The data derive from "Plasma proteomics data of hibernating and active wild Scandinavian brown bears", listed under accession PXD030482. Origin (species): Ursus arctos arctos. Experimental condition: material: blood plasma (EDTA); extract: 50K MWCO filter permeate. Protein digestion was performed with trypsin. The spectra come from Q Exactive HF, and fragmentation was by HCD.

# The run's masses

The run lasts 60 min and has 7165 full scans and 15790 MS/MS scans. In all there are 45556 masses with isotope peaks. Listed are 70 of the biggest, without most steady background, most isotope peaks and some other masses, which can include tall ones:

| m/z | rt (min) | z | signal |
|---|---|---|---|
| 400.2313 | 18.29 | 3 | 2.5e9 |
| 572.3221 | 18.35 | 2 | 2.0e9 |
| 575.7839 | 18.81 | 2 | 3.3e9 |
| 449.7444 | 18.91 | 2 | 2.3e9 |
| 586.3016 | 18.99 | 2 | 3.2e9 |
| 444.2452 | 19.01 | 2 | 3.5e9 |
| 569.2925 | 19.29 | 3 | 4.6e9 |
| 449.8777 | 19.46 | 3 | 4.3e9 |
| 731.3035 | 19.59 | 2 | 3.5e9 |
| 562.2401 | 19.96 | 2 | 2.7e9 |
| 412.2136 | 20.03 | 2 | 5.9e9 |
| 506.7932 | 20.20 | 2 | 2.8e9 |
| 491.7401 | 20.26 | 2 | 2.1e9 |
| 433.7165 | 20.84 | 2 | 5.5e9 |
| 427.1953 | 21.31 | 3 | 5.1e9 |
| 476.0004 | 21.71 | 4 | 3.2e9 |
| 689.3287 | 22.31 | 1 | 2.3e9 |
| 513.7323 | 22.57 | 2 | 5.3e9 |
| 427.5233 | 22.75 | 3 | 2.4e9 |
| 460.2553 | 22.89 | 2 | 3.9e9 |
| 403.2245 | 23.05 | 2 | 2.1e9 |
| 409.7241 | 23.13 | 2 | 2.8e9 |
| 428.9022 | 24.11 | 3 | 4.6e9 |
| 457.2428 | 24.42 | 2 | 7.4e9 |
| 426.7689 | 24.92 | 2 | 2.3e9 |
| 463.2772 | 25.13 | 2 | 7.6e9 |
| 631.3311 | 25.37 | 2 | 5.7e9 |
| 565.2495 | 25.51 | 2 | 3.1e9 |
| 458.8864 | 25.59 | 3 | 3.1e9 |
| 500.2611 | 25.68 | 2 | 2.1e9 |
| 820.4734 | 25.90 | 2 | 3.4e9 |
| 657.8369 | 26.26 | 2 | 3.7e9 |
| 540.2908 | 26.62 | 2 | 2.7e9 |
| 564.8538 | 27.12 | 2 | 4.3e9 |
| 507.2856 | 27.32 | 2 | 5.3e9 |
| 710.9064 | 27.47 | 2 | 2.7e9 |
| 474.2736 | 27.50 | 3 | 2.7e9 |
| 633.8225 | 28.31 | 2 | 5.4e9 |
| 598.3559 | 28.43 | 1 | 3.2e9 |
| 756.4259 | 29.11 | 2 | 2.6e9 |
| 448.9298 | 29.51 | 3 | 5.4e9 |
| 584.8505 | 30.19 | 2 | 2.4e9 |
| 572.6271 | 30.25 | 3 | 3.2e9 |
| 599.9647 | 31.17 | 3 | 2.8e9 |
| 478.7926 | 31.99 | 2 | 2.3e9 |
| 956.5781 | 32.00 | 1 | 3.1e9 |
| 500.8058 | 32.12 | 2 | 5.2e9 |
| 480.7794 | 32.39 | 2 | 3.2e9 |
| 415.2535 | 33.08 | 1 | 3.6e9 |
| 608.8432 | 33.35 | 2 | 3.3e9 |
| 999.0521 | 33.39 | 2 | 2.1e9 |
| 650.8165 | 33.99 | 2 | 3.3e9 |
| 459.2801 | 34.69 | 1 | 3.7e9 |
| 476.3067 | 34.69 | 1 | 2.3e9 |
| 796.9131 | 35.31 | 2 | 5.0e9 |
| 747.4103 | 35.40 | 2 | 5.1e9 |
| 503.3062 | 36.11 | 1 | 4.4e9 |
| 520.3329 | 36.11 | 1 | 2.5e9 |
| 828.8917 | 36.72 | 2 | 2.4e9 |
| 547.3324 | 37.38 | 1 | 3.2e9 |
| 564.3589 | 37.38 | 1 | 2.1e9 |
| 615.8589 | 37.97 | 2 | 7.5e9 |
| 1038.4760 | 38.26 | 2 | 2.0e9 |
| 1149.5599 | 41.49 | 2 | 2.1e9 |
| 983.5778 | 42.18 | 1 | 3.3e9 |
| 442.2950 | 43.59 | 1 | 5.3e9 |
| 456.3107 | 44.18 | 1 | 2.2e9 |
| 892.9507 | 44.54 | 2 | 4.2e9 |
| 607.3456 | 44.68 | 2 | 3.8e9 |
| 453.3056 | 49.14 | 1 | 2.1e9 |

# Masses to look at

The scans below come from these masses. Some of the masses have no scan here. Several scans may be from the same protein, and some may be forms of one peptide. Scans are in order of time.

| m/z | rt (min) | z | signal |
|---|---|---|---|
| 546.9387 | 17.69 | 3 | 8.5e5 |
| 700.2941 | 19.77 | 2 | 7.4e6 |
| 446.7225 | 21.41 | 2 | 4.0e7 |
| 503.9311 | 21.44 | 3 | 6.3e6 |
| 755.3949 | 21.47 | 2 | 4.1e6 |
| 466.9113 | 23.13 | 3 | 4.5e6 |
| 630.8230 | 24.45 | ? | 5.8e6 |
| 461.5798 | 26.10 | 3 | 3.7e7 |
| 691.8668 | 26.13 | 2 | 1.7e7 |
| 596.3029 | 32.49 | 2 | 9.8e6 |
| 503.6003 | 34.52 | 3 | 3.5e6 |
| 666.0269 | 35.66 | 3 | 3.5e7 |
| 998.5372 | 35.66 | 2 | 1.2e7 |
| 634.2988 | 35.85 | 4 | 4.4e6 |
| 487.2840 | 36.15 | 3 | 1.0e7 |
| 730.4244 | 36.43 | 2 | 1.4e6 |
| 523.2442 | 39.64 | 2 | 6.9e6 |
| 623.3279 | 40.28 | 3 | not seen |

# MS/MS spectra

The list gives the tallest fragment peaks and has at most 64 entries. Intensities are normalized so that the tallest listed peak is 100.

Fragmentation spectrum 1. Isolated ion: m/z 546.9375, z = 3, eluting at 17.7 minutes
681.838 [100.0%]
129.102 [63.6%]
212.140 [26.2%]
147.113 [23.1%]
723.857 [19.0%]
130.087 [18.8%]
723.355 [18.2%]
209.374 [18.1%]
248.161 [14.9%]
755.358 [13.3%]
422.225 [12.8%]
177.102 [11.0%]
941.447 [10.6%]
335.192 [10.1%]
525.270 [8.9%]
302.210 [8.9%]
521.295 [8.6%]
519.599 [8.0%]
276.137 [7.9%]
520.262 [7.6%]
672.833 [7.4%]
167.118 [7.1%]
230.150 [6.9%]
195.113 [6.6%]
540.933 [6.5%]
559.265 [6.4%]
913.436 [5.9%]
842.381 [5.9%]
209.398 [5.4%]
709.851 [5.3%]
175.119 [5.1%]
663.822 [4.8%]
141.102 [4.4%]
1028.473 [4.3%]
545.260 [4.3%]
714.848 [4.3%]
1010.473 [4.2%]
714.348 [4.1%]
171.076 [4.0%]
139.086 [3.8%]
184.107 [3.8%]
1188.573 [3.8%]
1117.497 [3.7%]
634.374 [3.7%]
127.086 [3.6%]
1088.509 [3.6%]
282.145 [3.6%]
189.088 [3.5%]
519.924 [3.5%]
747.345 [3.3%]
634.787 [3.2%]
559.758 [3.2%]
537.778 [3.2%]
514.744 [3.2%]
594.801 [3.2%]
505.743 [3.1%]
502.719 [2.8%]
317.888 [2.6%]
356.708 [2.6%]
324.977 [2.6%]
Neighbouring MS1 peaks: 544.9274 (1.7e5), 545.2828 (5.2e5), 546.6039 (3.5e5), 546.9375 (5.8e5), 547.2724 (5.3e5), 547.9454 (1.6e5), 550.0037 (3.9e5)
Explained peaks: 147.11 = y1; 248.16 = y2; 335.19 = y3; 422.23 = y4; 521.30 = y5; 634.37 = y6; 681.84 = y12^2; 755.36 = y13^2; 276.14 = b2; 502.72 = b8^2; 1117.50 = b9; 559.27 = b9^2; 129.10 = y1-H2O; 130.09 = y1-NH3; 230.15 = y2-H2O; 672.83 = y12-H2O^2; 723.36 = y13-CH4SO^2; 212.14 = b2-CH4SO; 525.27 = parent-CH4SO^3; 540.93 = parent-NH3^3; 171.08 = int ST-H2O; 189.09 = int ST; 723.86 = y13-CH4SO^2 isotope
Likeliest peptide: KM(ox)PERGEC(cam)IVSSTK picked at isotope +1 - 99%
Source protein: Afamin (AFM, A0A452RML3, Ursus americanus)

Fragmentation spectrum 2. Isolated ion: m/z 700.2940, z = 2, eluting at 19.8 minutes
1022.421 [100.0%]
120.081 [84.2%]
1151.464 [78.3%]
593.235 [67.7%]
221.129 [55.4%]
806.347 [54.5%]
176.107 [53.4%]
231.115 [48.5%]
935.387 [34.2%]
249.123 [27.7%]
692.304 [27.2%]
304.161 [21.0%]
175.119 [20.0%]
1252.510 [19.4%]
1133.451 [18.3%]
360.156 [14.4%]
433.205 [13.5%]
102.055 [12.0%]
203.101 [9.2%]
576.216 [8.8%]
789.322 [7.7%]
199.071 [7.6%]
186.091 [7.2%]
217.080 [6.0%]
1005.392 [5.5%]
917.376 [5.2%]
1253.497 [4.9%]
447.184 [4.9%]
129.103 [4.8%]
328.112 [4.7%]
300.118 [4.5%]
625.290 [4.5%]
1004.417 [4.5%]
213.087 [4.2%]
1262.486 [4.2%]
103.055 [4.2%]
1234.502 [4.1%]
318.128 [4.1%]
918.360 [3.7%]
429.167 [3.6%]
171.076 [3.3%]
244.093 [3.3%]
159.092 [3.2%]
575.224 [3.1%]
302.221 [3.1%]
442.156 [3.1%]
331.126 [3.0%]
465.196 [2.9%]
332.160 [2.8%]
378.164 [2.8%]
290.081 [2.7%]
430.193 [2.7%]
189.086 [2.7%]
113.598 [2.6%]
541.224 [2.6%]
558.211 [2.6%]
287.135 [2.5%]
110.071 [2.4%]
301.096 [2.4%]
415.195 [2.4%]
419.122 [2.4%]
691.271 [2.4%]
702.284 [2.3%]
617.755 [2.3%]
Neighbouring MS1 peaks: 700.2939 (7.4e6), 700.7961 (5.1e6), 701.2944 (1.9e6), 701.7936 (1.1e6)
Explained peaks: 175.12 = y1; 304.16 = y2; 433.21 = y3; 593.24 = y4; 692.30 = y5; 806.35 = y6; 935.39 = y7; 1022.42 = y8; 1151.46 = y9; 1252.51 = y10; 249.12 = b2; 378.16 = b3; 465.20 = b4; 287.14 = y2-NH3; 415.20 = y3-H2O; 575.22 = y4-H2O; 789.32 = y6-NH3; 917.38 = y7-H2O; 918.36 = y7-NH3; 1004.42 = y8-H2O; 1005.39 = y8-NH3; 1133.45 = y9-H2O; 1234.50 = y10-H2O; 617.76 = y10-H2O^2; 231.12 = b2-H2O; 360.16 = b3-H2O; 447.18 = b4-H2O; 221.13 = a2; 189.09 = int ES-CO; 199.07 = int ES-H2O; 217.08 = int ES; 244.09 = int EN; 290.08 = int C(cam)E; 300.12 = int TES-H2O; 318.13 = int TES; 331.13 = int SEN; 419.12 = int C(cam)EE; 430.19 = int SENV; 102.06 = immonium E; 120.08 = immonium F
Likeliest peptide: FTESENVC(cam)EER - 99%
Source protein: Afamin (AFM, A0A452RML3, Ursus americanus)

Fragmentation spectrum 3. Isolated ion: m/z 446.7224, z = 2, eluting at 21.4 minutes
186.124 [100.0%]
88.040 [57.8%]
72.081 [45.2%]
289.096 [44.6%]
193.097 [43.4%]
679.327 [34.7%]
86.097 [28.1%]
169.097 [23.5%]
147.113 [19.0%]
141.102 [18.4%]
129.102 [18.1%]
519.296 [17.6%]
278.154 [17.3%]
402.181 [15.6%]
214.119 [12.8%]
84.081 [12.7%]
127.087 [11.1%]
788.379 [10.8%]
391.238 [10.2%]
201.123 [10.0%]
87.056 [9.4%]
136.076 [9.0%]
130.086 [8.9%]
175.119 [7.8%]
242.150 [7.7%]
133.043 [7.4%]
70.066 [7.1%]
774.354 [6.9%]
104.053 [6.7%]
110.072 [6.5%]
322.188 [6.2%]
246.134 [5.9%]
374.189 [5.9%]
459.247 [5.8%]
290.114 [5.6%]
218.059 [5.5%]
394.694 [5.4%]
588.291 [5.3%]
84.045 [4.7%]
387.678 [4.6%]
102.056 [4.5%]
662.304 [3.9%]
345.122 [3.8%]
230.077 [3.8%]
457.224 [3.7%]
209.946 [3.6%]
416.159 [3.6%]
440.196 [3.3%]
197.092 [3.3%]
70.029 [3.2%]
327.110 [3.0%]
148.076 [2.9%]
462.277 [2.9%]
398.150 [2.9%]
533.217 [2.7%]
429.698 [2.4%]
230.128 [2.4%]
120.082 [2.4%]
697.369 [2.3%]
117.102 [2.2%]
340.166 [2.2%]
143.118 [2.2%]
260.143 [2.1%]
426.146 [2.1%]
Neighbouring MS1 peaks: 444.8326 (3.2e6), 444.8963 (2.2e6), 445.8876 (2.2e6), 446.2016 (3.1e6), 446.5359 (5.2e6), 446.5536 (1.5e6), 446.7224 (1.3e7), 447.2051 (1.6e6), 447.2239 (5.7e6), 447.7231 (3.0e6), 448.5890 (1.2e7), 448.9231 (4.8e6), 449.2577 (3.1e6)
Explained peaks: 147.11 = y1; 278.15 = y2; 391.24 = y3; 462.28 = y4; 519.30 = y5; 679.33 = y6; 340.17 = y6^2; 214.12 = b2; 129.10 = y1-H2O; 130.09 = y1-NH3; 260.14 = y2-H2O; 662.30 = y6-NH3; 197.09 = b2-NH3; 87.06 = a1; 186.12 = a2; 218.06 = int C(cam)G; 242.15 = int GAL; 289.10 = int C(cam)GA; 402.18 = int C(cam)GAL; 72.08 = immonium V; 84.08 = immonium K-NH3; 86.10 = immonium L/I; 104.05 = immonium M; 133.04 = immonium C(cam)
Likeliest peptide: NVC(cam)GALMK - 99%
Source protein: Afamin (AFM, A0A452RML3, Ursus americanus)

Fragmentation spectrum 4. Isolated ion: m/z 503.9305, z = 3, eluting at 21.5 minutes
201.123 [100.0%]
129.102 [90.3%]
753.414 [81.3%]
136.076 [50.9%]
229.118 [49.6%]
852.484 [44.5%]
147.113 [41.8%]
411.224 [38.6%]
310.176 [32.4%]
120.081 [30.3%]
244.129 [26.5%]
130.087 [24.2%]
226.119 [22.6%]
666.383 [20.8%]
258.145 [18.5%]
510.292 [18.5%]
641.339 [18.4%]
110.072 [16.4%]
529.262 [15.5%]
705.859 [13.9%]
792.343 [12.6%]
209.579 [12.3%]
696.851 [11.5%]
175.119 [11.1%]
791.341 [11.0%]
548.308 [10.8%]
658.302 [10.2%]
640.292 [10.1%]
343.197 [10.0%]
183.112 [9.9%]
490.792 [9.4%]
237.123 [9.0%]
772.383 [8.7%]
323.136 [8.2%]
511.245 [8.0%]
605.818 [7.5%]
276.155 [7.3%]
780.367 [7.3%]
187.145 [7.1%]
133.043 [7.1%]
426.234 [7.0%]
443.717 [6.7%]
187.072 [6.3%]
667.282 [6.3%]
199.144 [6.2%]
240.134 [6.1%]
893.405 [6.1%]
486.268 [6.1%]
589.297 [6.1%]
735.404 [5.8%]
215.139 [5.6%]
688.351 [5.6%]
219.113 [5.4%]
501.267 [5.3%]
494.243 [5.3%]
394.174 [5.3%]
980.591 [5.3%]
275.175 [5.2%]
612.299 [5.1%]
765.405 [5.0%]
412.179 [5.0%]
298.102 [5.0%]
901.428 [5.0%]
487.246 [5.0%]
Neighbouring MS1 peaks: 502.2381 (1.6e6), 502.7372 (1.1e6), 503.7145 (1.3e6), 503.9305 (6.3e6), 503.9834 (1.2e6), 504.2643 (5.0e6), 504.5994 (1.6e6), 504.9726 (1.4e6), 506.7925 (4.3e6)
Explained peaks: 147.11 = y1; 310.18 = y2; 411.22 = y3; 510.29 = y4; 666.38 = y6; 753.41 = y7; 852.48 = y8; 490.79 = y9^2; 548.31 = y10^2; 605.82 = y11^2; 641.34 = y12^2; 705.86 = y13^2; 229.12 = b2; 658.30 = b6; 901.43 = b9; 129.10 = y1-H2O; 130.09 = y1-NH3; 735.40 = y7-H2O; 696.85 = y13-H2O^2; 640.29 = b6-H2O; 201.12 = a2; 187.07 = int AD; 199.14 = int VV; 244.13 = int DK; 343.20 = int DKV; 136.08 = immonium Y
Likeliest peptide: VEADDKVSGVVTYK - 99%
Source protein: Ig mu chain C region (IGHM, A0A452RQZ0, Ursus americanus)

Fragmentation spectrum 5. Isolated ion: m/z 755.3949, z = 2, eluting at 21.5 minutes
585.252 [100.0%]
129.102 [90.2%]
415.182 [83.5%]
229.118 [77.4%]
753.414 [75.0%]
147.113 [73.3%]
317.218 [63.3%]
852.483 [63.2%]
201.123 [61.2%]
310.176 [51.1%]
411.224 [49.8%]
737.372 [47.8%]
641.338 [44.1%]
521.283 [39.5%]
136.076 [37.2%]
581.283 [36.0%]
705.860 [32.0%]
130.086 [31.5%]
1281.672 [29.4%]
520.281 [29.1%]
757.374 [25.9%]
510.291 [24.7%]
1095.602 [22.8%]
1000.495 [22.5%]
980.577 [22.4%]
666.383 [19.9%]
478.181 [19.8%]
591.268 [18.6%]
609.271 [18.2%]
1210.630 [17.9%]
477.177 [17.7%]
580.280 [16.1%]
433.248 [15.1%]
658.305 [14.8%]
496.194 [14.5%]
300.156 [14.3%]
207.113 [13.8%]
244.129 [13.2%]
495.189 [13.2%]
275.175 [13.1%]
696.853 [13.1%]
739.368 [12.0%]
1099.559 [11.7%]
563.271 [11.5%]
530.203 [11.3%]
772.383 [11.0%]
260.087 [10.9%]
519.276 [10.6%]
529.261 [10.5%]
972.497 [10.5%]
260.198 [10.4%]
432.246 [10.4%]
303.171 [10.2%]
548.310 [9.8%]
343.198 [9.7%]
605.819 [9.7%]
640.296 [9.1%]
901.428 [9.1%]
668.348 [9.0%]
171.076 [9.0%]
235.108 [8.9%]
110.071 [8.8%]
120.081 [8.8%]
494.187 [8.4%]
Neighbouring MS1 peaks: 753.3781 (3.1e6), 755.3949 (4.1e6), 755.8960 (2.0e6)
The same neutral mass as scan 4, in a different charge state and at about the same time. Shared peaks include that scan's y4, y6, y7, y8, y10^2, y11^2, y12^2 and y13^2.
Explained peaks: 147.11 = y1; 310.18 = y2; 411.22 = y3; 510.29 = y4; 666.38 = y6; 753.41 = y7; 852.48 = y8; 980.58 = y9; 1095.60 = y10; 548.31 = y10^2; 1210.63 = y11; 605.82 = y11^2; 1281.67 = y12; 641.34 = y12^2; 705.86 = y13^2; 229.12 = b2; 300.16 = b3; 415.18 = b4; 658.31 = b6; 757.37 = b7; 901.43 = b9; 1000.50 = b10; 1099.56 = b11; 129.10 = y1-H2O; 130.09 = y1-NH3; 696.85 = y13-H2O^2; 640.30 = b6-H2O; 739.37 = b7-H2O; 201.12 = a2; 972.50 = a10; 244.13 = int DK; 343.20 = int DKV; 136.08 = immonium Y
Likeliest peptide: VEADDKVSGVVTYK - 99%
Source protein: Ig mu chain C region (IGHM, A0A452RQZ0, Ursus americanus)

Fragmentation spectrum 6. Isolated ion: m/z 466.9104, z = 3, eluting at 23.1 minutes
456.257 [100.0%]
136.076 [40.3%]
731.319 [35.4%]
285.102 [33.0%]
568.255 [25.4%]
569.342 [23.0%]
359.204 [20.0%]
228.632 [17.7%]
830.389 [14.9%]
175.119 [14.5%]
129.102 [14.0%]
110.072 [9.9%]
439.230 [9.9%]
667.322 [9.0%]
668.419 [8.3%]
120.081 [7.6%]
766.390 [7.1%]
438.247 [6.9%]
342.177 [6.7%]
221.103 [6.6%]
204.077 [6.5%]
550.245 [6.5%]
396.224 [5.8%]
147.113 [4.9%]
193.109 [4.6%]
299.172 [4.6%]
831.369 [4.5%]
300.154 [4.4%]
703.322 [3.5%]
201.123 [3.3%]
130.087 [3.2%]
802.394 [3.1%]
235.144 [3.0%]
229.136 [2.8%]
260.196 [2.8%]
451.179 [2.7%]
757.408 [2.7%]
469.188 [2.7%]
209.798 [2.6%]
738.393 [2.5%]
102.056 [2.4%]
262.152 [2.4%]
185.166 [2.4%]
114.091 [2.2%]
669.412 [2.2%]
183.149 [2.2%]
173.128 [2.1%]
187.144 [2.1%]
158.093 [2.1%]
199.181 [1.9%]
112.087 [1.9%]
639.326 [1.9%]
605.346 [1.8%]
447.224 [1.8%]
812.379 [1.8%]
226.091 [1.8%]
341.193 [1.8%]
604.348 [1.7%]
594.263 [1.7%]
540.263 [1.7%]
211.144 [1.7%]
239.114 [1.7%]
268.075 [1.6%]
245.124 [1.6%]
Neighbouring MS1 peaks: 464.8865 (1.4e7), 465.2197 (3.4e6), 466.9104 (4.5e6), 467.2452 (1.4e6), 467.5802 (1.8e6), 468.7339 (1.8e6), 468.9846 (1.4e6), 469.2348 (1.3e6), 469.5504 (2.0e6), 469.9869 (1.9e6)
Explained peaks: 175.12 = y1; 262.15 = y2; 359.20 = y3; 456.26 = y4; 228.63 = y4^2; 569.34 = y5; 285.10 = b2; 469.19 = b4; 568.26 = b5; 731.32 = b6; 830.39 = b7; 158.09 = y1-NH3; 245.12 = y2-NH3; 341.19 = y3-H2O; 342.18 = y3-NH3; 438.25 = y4-H2O; 439.23 = y4-NH3; 221.10 = b2-CH4SO; 451.18 = b4-H2O; 226.09 = b4-H2O^2; 550.25 = b5-H2O; 667.32 = b6-CH4SO; 766.39 = b7-CH4SO; 812.38 = b7-H2O; 540.26 = a5; 703.32 = a6; 802.39 = a7; 183.15 = int LP-CO; 211.14 = int LP; 447.22 = int PSVY; 110.07 = immonium H; 112.09 = immonium R-NH3; 136.08 = immonium Y; 229.14 = y4^2 isotope
Likeliest peptide: HM(ox)PSVYVLPPSR - 99%
Source protein: Ig mu chain C region (IGHM, A0A452RQZ0, Ursus americanus)

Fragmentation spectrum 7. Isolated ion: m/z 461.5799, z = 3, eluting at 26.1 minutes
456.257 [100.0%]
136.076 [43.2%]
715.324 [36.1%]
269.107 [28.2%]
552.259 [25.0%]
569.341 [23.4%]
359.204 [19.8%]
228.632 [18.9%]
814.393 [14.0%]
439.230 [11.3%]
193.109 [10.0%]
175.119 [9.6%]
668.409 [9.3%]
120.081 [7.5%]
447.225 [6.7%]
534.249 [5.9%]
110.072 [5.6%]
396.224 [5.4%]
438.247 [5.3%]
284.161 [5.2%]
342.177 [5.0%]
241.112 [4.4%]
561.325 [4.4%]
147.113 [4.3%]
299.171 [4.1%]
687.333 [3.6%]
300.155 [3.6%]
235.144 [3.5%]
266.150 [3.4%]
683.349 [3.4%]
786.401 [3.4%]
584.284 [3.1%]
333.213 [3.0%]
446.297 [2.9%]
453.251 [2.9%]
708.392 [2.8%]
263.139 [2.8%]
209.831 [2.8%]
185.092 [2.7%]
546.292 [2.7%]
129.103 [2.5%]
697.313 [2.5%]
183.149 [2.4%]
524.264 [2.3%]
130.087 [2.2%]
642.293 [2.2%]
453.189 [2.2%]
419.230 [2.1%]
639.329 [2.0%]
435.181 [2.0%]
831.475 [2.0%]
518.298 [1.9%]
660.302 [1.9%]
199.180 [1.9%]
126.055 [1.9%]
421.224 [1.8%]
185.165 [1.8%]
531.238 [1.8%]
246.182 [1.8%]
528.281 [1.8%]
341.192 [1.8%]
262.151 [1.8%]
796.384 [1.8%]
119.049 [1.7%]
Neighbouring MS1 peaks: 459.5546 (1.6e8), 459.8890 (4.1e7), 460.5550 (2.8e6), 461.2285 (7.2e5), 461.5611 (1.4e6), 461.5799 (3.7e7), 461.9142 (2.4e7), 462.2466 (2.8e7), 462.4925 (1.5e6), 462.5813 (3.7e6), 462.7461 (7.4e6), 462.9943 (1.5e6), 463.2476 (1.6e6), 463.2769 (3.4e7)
Relative to scan 6, this peptide measures about 15.99 Da lighter. Recurring here: that scan's y1, y2, y3, y4, y4^2 and y5. Shifted by that mass: that scan's b2 to 269.11, b4 to 453.19, b5 to 552.26, b6 to 715.32, b7 to 814.39.
Explained peaks: 175.12 = y1; 262.15 = y2; 359.20 = y3; 456.26 = y4; 228.63 = y4^2; 569.34 = y5; 668.41 = y6; 831.48 = y7; 269.11 = b2; 453.19 = b4; 552.26 = b5; 715.32 = b6; 814.39 = b7; 341.19 = y3-H2O; 342.18 = y3-NH3; 438.25 = y4-H2O; 439.23 = y4-NH3; 435.18 = b4-H2O; 534.25 = b5-H2O; 697.31 = b6-H2O; 796.38 = b7-H2O; 241.11 = a2; 524.26 = a5; 687.33 = a6; 786.40 = a7; 185.09 = int PS; 235.14 = int VY-CO; 263.14 = int VY; 266.15 = int PSV-H2O; 284.16 = int PSV; 447.23 = int PSVY; 546.29 = int PSVYV; 110.07 = immonium H; 136.08 = immonium Y
Likeliest peptide: HMPSVYVLPPSR - 99%
Source protein: Ig mu chain C region (IGHM, A0A452RQZ0, Ursus americanus)

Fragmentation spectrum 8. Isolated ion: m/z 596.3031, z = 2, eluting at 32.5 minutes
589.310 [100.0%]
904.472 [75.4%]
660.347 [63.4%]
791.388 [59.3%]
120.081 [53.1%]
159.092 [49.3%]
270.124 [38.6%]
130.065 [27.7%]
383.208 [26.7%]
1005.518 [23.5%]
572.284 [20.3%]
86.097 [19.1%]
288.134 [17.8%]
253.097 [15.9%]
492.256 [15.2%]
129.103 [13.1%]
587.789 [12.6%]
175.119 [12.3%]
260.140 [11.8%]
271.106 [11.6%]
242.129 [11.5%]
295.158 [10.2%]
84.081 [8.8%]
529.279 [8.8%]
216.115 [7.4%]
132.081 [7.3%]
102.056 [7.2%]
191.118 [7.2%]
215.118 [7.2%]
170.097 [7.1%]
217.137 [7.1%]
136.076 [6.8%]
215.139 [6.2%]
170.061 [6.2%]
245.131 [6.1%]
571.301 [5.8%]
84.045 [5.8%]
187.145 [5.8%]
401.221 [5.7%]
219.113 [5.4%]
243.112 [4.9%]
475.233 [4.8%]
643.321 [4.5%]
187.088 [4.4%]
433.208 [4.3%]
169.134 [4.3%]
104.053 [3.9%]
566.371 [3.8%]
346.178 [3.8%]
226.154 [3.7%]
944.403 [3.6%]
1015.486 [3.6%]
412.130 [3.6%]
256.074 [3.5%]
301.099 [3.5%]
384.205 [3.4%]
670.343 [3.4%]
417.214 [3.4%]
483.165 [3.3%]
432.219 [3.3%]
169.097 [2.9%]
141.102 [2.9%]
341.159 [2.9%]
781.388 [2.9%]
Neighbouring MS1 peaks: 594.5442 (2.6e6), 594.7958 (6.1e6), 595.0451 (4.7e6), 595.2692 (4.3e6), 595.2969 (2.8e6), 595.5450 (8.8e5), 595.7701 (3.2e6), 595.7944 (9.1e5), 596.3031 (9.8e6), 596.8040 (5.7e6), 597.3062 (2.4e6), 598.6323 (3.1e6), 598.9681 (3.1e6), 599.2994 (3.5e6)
Explained peaks: 175.12 = y1; 492.26 = y4; 589.31 = y5; 295.16 = y5^2; 660.35 = y6; 791.39 = y7; 904.47 = y8; 1005.52 = y9; 288.13 = b2; 401.22 = b3; 475.23 = y4-NH3; 572.28 = y5-NH3; 643.32 = y6-NH3; 270.12 = b2-H2O; 383.21 = b3-H2O; 260.14 = a2; 587.79 = parent-NH3^2; 141.10 = int AP-CO; 169.10 = int AP; 187.15 = int TL-CO; 215.14 = int TL; 217.14 = int LM-CO; 245.13 = int LM; 346.18 = int TLM; 417.21 = int TLMA; 86.10 = immonium L/I; 104.05 = immonium M; 136.08 = immonium Y; 159.09 = immonium W
Likeliest peptide: WTLMAPPGYR - 99%
Source protein: CUB domain-containing protein (A0A452RJW8, Ursus americanus)

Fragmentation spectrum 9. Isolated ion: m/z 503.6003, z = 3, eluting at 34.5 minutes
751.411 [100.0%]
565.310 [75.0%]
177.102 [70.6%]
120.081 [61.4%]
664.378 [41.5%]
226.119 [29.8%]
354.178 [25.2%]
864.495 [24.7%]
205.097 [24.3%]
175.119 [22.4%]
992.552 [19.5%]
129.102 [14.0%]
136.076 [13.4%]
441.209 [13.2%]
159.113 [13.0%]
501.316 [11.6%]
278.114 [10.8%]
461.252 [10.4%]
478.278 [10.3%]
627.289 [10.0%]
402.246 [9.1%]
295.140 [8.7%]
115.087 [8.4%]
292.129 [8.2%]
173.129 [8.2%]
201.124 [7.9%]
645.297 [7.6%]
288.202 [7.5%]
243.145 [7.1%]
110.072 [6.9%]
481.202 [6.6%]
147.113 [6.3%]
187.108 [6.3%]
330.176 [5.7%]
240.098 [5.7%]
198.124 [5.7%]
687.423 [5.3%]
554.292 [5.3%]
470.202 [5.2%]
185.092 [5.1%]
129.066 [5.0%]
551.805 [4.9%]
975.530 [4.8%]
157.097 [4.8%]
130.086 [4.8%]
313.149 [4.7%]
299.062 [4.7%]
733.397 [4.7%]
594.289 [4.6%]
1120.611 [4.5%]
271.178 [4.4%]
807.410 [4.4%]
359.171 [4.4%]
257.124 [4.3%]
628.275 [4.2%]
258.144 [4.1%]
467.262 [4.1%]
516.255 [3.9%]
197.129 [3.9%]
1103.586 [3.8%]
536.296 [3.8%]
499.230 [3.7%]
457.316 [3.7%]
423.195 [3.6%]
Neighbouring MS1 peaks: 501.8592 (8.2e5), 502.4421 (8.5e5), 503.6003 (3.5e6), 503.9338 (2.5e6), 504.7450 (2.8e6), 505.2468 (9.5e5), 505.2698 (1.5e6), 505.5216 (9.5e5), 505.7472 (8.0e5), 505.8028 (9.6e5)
Explained peaks: 175.12 = y1; 288.20 = y2; 478.28 = y3; 565.31 = y4; 664.38 = y5; 751.41 = y6; 864.50 = y7; 992.55 = y8; 1120.61 = y9; 205.10 = b2; 292.13 = b3; 645.30 = b6; 271.18 = y2-NH3; 461.25 = y3-NH3; 733.40 = y6-H2O; 975.53 = y8-NH3; 1103.59 = y9-NH3; 551.81 = y9-H2O^2; 499.23 = b5-H2O; 627.29 = b6-H2O; 628.28 = b6-NH3; 177.10 = a2; 157.10 = int SP-CO; 159.11 = int SV-CO; 173.13 = int IS-CO; 185.09 = int SP; 187.11 = int SV; 198.12 = int PQ-CO; 201.12 = int IS; 226.12 = int PQ; 257.12 = int QQ; 278.11 = int SW(kyn); 295.14 = int SPQ-H2O; 313.15 = int SPQ; 354.18 = int PQQ; 441.21 = int SPQQ; 467.26 = int PQQI; 554.29 = int PQQIS; 120.08 = immonium F
Likeliest peptide: GFSPQQISVSW(kyn)LR - 90%
Source protein: Ig mu chain C region (IGHM, A0A452RQZ0, Ursus americanus)

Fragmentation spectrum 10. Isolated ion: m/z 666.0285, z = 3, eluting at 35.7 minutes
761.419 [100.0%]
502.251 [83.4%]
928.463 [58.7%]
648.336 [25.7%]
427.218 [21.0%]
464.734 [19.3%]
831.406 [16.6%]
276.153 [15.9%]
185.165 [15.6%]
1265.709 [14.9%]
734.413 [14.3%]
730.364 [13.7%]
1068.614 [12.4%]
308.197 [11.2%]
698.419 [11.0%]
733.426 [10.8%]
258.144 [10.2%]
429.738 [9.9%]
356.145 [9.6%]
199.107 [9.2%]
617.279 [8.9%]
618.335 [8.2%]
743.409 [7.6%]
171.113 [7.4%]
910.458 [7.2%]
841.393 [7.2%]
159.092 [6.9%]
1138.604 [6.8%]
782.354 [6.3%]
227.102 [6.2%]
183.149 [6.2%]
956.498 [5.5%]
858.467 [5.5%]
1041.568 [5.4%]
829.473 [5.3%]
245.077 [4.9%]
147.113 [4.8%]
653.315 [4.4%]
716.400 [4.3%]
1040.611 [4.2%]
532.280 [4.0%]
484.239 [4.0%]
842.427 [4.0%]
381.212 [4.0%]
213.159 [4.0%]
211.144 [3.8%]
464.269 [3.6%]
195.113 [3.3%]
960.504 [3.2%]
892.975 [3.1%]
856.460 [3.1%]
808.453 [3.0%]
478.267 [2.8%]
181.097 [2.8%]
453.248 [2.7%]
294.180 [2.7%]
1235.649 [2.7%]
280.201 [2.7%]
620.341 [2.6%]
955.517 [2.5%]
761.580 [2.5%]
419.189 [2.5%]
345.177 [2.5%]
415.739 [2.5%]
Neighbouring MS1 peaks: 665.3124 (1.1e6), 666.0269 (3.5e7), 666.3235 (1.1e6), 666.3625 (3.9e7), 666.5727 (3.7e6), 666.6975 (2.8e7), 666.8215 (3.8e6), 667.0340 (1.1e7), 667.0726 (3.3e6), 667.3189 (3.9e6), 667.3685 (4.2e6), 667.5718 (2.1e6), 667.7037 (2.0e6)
Explained peaks: 147.11 = y1; 276.15 = y2; 502.25 = y4; 617.28 = y5; 730.36 = y6; 831.41 = y7; 928.46 = y8; 464.73 = y8^2; 1138.60 = y10; 1235.65 = y11; 618.34 = y11^2; 345.18 = b3; 648.34 = b6; 761.42 = b7; 381.21 = b7^2; 858.47 = b8; 429.74 = b8^2; 955.52 = b9; 478.27 = b9^2; 1068.61 = b10; 258.14 = y2-H2O; 910.46 = y8-H2O; 427.22 = b4-NH3; 484.24 = b5-NH3; 743.41 = b7-H2O; 620.34 = a6; 733.43 = a7; 1040.61 = a10; 171.11 = int PT-CO; 181.10 = int PT-H2O; 183.15 = int LP-CO; 195.11 = int PP; 199.11 = int PT; 211.14 = int LP; 227.10 = int PE; 308.20 = int LPP; 356.15 = int PEE; 419.19 = int DVGF; 653.32 = int PTLDPE
Likeliest peptide: KTDVGFLPPLPTLDPEEK - 99%
Source protein: Afamin (AFM, A0A452RML3, Ursus americanus)

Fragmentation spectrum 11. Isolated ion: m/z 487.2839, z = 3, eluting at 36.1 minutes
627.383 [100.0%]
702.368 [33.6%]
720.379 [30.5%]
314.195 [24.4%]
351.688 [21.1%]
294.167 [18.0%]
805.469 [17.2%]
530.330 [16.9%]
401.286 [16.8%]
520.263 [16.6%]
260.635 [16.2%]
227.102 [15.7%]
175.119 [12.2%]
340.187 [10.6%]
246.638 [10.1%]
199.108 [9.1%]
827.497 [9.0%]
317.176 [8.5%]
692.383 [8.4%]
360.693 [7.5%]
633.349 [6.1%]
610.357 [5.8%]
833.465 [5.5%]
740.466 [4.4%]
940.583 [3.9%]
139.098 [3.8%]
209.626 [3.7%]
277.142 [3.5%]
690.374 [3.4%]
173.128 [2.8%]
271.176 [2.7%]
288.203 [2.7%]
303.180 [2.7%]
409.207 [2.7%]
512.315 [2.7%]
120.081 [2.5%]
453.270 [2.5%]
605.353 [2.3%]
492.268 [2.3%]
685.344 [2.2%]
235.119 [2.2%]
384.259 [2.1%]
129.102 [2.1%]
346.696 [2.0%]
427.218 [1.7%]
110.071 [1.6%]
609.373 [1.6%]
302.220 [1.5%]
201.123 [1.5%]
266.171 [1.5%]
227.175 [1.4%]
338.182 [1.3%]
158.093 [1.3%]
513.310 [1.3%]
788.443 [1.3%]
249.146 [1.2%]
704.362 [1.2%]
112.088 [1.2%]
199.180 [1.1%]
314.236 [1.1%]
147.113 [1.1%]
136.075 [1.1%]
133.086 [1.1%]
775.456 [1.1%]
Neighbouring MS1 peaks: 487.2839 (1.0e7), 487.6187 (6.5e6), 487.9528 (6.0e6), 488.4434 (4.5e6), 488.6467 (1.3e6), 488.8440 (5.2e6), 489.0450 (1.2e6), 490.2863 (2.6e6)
Explained peaks: 175.12 = y1; 288.20 = y2; 401.29 = y3; 530.33 = y4; 627.38 = y5; 314.20 = y5^2; 740.47 = y6; 827.50 = y7; 940.58 = y8; 294.17 = b2; 520.26 = b4; 260.64 = b4^2; 633.35 = b5; 317.18 = b5^2; 720.38 = b6; 360.69 = b6^2; 833.47 = b7; 158.09 = y1-NH3; 271.18 = y2-NH3; 384.26 = y3-NH3; 512.32 = y4-H2O; 609.37 = y5-H2O; 610.36 = y5-NH3; 277.14 = b2-NH3; 702.37 = b6-H2O; 351.69 = b6-H2O^2; 266.17 = a2; 492.27 = a4; 605.35 = a5; 692.38 = a6; 805.47 = a7; 173.13 = int LS-CO; 199.11 = int PE-CO; 199.18 = int LL-CO; 201.12 = int LS; 227.10 = int PE; 227.18 = int LL; 235.12 = int HP; 340.19 = int PEL; 427.22 = int PELS; 453.27 = int IPEL; 110.07 = immonium H; 112.09 = immonium R-NH3
Likeliest peptide: RHPELSIPELLR - 99%
Source protein: Afamin (AFM, A0A452RML3, Ursus americanus)

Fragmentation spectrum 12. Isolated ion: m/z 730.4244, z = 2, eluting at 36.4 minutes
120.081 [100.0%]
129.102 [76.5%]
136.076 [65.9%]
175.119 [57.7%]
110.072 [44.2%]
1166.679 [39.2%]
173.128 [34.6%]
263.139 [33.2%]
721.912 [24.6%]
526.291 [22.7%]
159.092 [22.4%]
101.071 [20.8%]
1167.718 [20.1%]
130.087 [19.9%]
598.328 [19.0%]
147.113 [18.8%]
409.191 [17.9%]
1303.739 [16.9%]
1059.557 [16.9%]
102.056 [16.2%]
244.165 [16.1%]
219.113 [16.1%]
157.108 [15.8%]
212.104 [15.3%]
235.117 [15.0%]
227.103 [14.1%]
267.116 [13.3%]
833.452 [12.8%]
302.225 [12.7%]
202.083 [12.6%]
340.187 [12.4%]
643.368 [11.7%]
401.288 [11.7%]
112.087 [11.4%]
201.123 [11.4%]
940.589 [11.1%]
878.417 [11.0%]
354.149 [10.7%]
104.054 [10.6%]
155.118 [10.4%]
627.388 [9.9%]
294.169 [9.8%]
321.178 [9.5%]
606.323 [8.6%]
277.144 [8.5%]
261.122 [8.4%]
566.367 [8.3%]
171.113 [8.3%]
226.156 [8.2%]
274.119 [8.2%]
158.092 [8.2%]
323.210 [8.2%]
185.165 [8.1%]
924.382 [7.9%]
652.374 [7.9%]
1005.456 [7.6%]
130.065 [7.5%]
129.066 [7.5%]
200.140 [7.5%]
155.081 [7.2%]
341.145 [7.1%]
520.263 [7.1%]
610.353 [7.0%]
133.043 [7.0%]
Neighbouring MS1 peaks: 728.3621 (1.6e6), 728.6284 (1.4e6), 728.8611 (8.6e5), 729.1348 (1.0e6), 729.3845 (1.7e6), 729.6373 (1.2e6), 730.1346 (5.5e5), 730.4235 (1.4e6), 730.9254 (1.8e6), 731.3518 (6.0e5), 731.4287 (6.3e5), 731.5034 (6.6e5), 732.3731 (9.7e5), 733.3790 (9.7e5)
The same neutral mass as scan 11, at another charge and at about the same time. Recurring here: that scan's b2, b4, y1, y3, y5 and y8.
Explained peaks: 175.12 = y1; 401.29 = y3; 627.39 = y5; 940.59 = y8; 1166.68 = y10; 1303.74 = y11; 652.37 = y11^2; 294.17 = b2; 520.26 = b4; 1059.56 = b9; 643.37 = b11^2; 157.11 = y1-H2O; 158.09 = y1-NH3; 610.35 = y5-NH3; 277.14 = b2-NH3; 721.91 = parent-NH3^2; 340.19 = int PEL; 102.06 = immonium E; 110.07 = immonium H; 112.09 = immonium R-NH3
Likeliest peptide: RHPELSIPELLR - 99%
Source protein: Afamin (AFM, A0A452RML3, Ursus americanus)

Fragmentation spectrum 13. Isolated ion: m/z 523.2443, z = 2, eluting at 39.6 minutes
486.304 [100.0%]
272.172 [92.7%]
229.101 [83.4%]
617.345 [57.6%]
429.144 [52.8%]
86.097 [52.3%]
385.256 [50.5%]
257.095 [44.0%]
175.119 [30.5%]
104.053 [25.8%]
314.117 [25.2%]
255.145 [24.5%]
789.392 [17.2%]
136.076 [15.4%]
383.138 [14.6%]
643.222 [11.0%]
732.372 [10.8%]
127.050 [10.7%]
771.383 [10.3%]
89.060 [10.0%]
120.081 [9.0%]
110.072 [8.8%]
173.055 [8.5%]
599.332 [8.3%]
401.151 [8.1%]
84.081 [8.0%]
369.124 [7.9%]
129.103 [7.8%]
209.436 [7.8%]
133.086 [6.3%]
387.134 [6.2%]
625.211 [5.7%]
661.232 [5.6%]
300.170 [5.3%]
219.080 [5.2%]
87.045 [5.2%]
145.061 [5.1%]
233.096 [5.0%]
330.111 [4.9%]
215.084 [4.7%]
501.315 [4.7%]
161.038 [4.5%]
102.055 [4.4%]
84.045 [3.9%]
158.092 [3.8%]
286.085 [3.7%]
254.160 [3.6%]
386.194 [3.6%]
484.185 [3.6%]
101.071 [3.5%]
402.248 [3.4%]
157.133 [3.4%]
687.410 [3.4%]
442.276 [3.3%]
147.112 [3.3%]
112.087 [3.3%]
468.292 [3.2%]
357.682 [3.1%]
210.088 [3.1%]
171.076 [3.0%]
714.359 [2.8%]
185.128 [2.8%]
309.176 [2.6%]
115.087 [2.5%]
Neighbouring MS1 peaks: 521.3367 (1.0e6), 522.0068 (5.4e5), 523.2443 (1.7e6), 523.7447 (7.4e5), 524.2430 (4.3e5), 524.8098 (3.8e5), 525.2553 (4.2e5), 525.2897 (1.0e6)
Explained peaks: 175.12 = y1; 272.17 = y2; 385.26 = y3; 486.30 = y4; 617.35 = y5; 309.18 = y5^2; 732.37 = y6; 789.39 = y7; 257.10 = b2; 314.12 = b3; 429.14 = b4; 661.23 = b6; 158.09 = y1-NH3; 254.16 = y2-H2O; 255.15 = y2-NH3; 468.29 = y4-H2O; 599.33 = y5-H2O; 300.17 = y5-H2O^2; 714.36 = y6-H2O; 357.68 = y6-H2O^2; 771.38 = y7-H2O; 386.19 = y7-H2O^2; 643.22 = b6-H2O; 229.10 = a2; 401.15 = a4; 145.06 = int GD-CO; 173.06 = int GD; 215.08 = int MT-H2O; 233.10 = int MT; 86.10 = immonium L/I; 104.05 = immonium M; 112.09 = immonium R-NH3
Likeliest peptide: C(pyrocam)LGDMTLPR - 75%
Source protein: Afamin (AFM, A0A452RML3, Ursus americanus), if the peptide is right

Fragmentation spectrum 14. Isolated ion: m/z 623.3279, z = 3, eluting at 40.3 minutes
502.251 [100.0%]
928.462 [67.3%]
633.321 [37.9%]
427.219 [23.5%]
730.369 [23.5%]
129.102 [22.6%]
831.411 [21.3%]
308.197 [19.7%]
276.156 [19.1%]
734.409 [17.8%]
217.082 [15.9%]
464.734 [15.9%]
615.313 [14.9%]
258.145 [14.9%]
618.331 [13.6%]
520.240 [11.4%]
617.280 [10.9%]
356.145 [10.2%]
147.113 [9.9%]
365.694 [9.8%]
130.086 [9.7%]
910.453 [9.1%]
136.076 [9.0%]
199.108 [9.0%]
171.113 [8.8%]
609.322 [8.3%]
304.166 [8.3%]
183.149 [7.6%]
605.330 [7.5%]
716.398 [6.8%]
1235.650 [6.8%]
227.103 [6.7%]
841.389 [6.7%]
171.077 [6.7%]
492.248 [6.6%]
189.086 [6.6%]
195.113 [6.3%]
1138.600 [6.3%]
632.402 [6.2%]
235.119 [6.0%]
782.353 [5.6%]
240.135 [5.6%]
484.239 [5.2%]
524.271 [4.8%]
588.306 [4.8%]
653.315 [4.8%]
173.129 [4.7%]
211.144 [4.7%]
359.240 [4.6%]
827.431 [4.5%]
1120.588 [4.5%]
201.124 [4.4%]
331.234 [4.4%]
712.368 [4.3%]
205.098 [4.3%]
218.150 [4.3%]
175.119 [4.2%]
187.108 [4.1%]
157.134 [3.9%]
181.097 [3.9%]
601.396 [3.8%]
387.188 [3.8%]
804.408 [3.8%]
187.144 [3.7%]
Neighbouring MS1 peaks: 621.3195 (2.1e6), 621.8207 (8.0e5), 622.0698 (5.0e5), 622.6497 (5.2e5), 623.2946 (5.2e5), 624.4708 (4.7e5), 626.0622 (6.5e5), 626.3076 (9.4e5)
Relative to scan 10, this peptide measures about 128.10 Da lighter. Shared peaks include scan 10's y2, y4, y5, y7, y8, y8^2, y11 and y11^2. Moved by the same mass: scan 10's b3 to 217.08 (b2 here), b6 to 520.24 (b5 here), b7 to 633.32 (b6 here), b9 to 827.43 (b8 here).
Explained peaks: 147.11 = y1; 276.16 = y2; 502.25 = y4; 617.28 = y5; 831.41 = y7; 928.46 = y8; 464.73 = y8^2; 1235.65 = y11; 618.33 = y11^2; 217.08 = b2; 520.24 = b5; 633.32 = b6; 827.43 = b8; 129.10 = y1-H2O; 130.09 = y1-NH3; 258.15 = y2-H2O; 387.19 = y3-H2O; 484.24 = y4-H2O; 910.45 = y8-H2O; 609.32 = y11-H2O^2; 615.31 = b6-H2O; 712.37 = b7-H2O; 189.09 = a2; 492.25 = a5; 605.33 = a6; 171.11 = int PT-CO; 181.10 = int PT-H2O; 183.15 = int LP-CO; 195.11 = int PP; 199.11 = int PT; 205.10 = int GF; 211.14 = int LP; 227.10 = int PE; 304.17 = int VGF; 308.20 = int LPP; 356.15 = int PEE; 427.22 = int PTLD; 524.27 = int PTLDP; 653.32 = int PTLDPE
Likeliest peptide: TDVGFLPPLPTLDPEEK - 99%
Source protein: Afamin (AFM, A0A452RML3, Ursus americanus)

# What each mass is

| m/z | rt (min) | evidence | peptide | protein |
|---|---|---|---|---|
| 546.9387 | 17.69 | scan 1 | KM(ox)PERGEC(cam)IVSSTK picked at isotope +1 | AFM |
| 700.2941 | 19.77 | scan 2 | FTESENVC(cam)EER | AFM |
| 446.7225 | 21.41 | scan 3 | NVC(cam)GALMK | AFM |
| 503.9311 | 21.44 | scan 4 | VEADDKVSGVVTYK | IGHM |
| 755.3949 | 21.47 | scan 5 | VEADDKVSGVVTYK | IGHM |
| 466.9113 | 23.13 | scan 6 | HM(ox)PSVYVLPPSR | IGHM |
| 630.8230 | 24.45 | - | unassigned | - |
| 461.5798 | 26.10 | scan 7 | HMPSVYVLPPSR | IGHM |
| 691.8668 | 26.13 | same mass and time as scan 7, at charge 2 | HMPSVYVLPPSR | IGHM |
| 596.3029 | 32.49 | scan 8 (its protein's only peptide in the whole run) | WTLMAPPGYR | CUB domain-containing protein (A0A452RJW8) (rests on one peptide) |
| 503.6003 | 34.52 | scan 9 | GFSPQQISVSW(kyn)LR | IGHM |
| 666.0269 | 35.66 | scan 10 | KTDVGFLPPLPTLDPEEK | AFM |
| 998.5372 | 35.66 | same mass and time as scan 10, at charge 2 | KTDVGFLPPLPTLDPEEK | AFM |
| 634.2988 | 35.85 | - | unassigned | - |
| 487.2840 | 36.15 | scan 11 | RHPELSIPELLR | AFM |
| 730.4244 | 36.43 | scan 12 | RHPELSIPELLR | AFM |
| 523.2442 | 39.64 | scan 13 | C(pyrocam)LGDMTLPR (uncertain) | AFM, if the peptide is right |
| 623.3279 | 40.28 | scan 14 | TDVGFLPPLPTLDPEEK | AFM |

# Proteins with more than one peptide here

- Scans 1, 2, 3, 10, 11, 12 and 14: 6 peptides of Afamin (AFM, A0A452RML3, Ursus americanus). These scans cover residues 130-147, 222-229, 306-319, 333-343 and 361-372 of its 604 residues. Scan 13 may belong here too.
- Scans 4, 5, 6, 7 and 9: 3 peptides of Ig mu chain C region (IGHM, A0A452RQZ0, Ursus americanus). These scans cover residues 116-128, 142-155 and 305-316 of its 480 residues.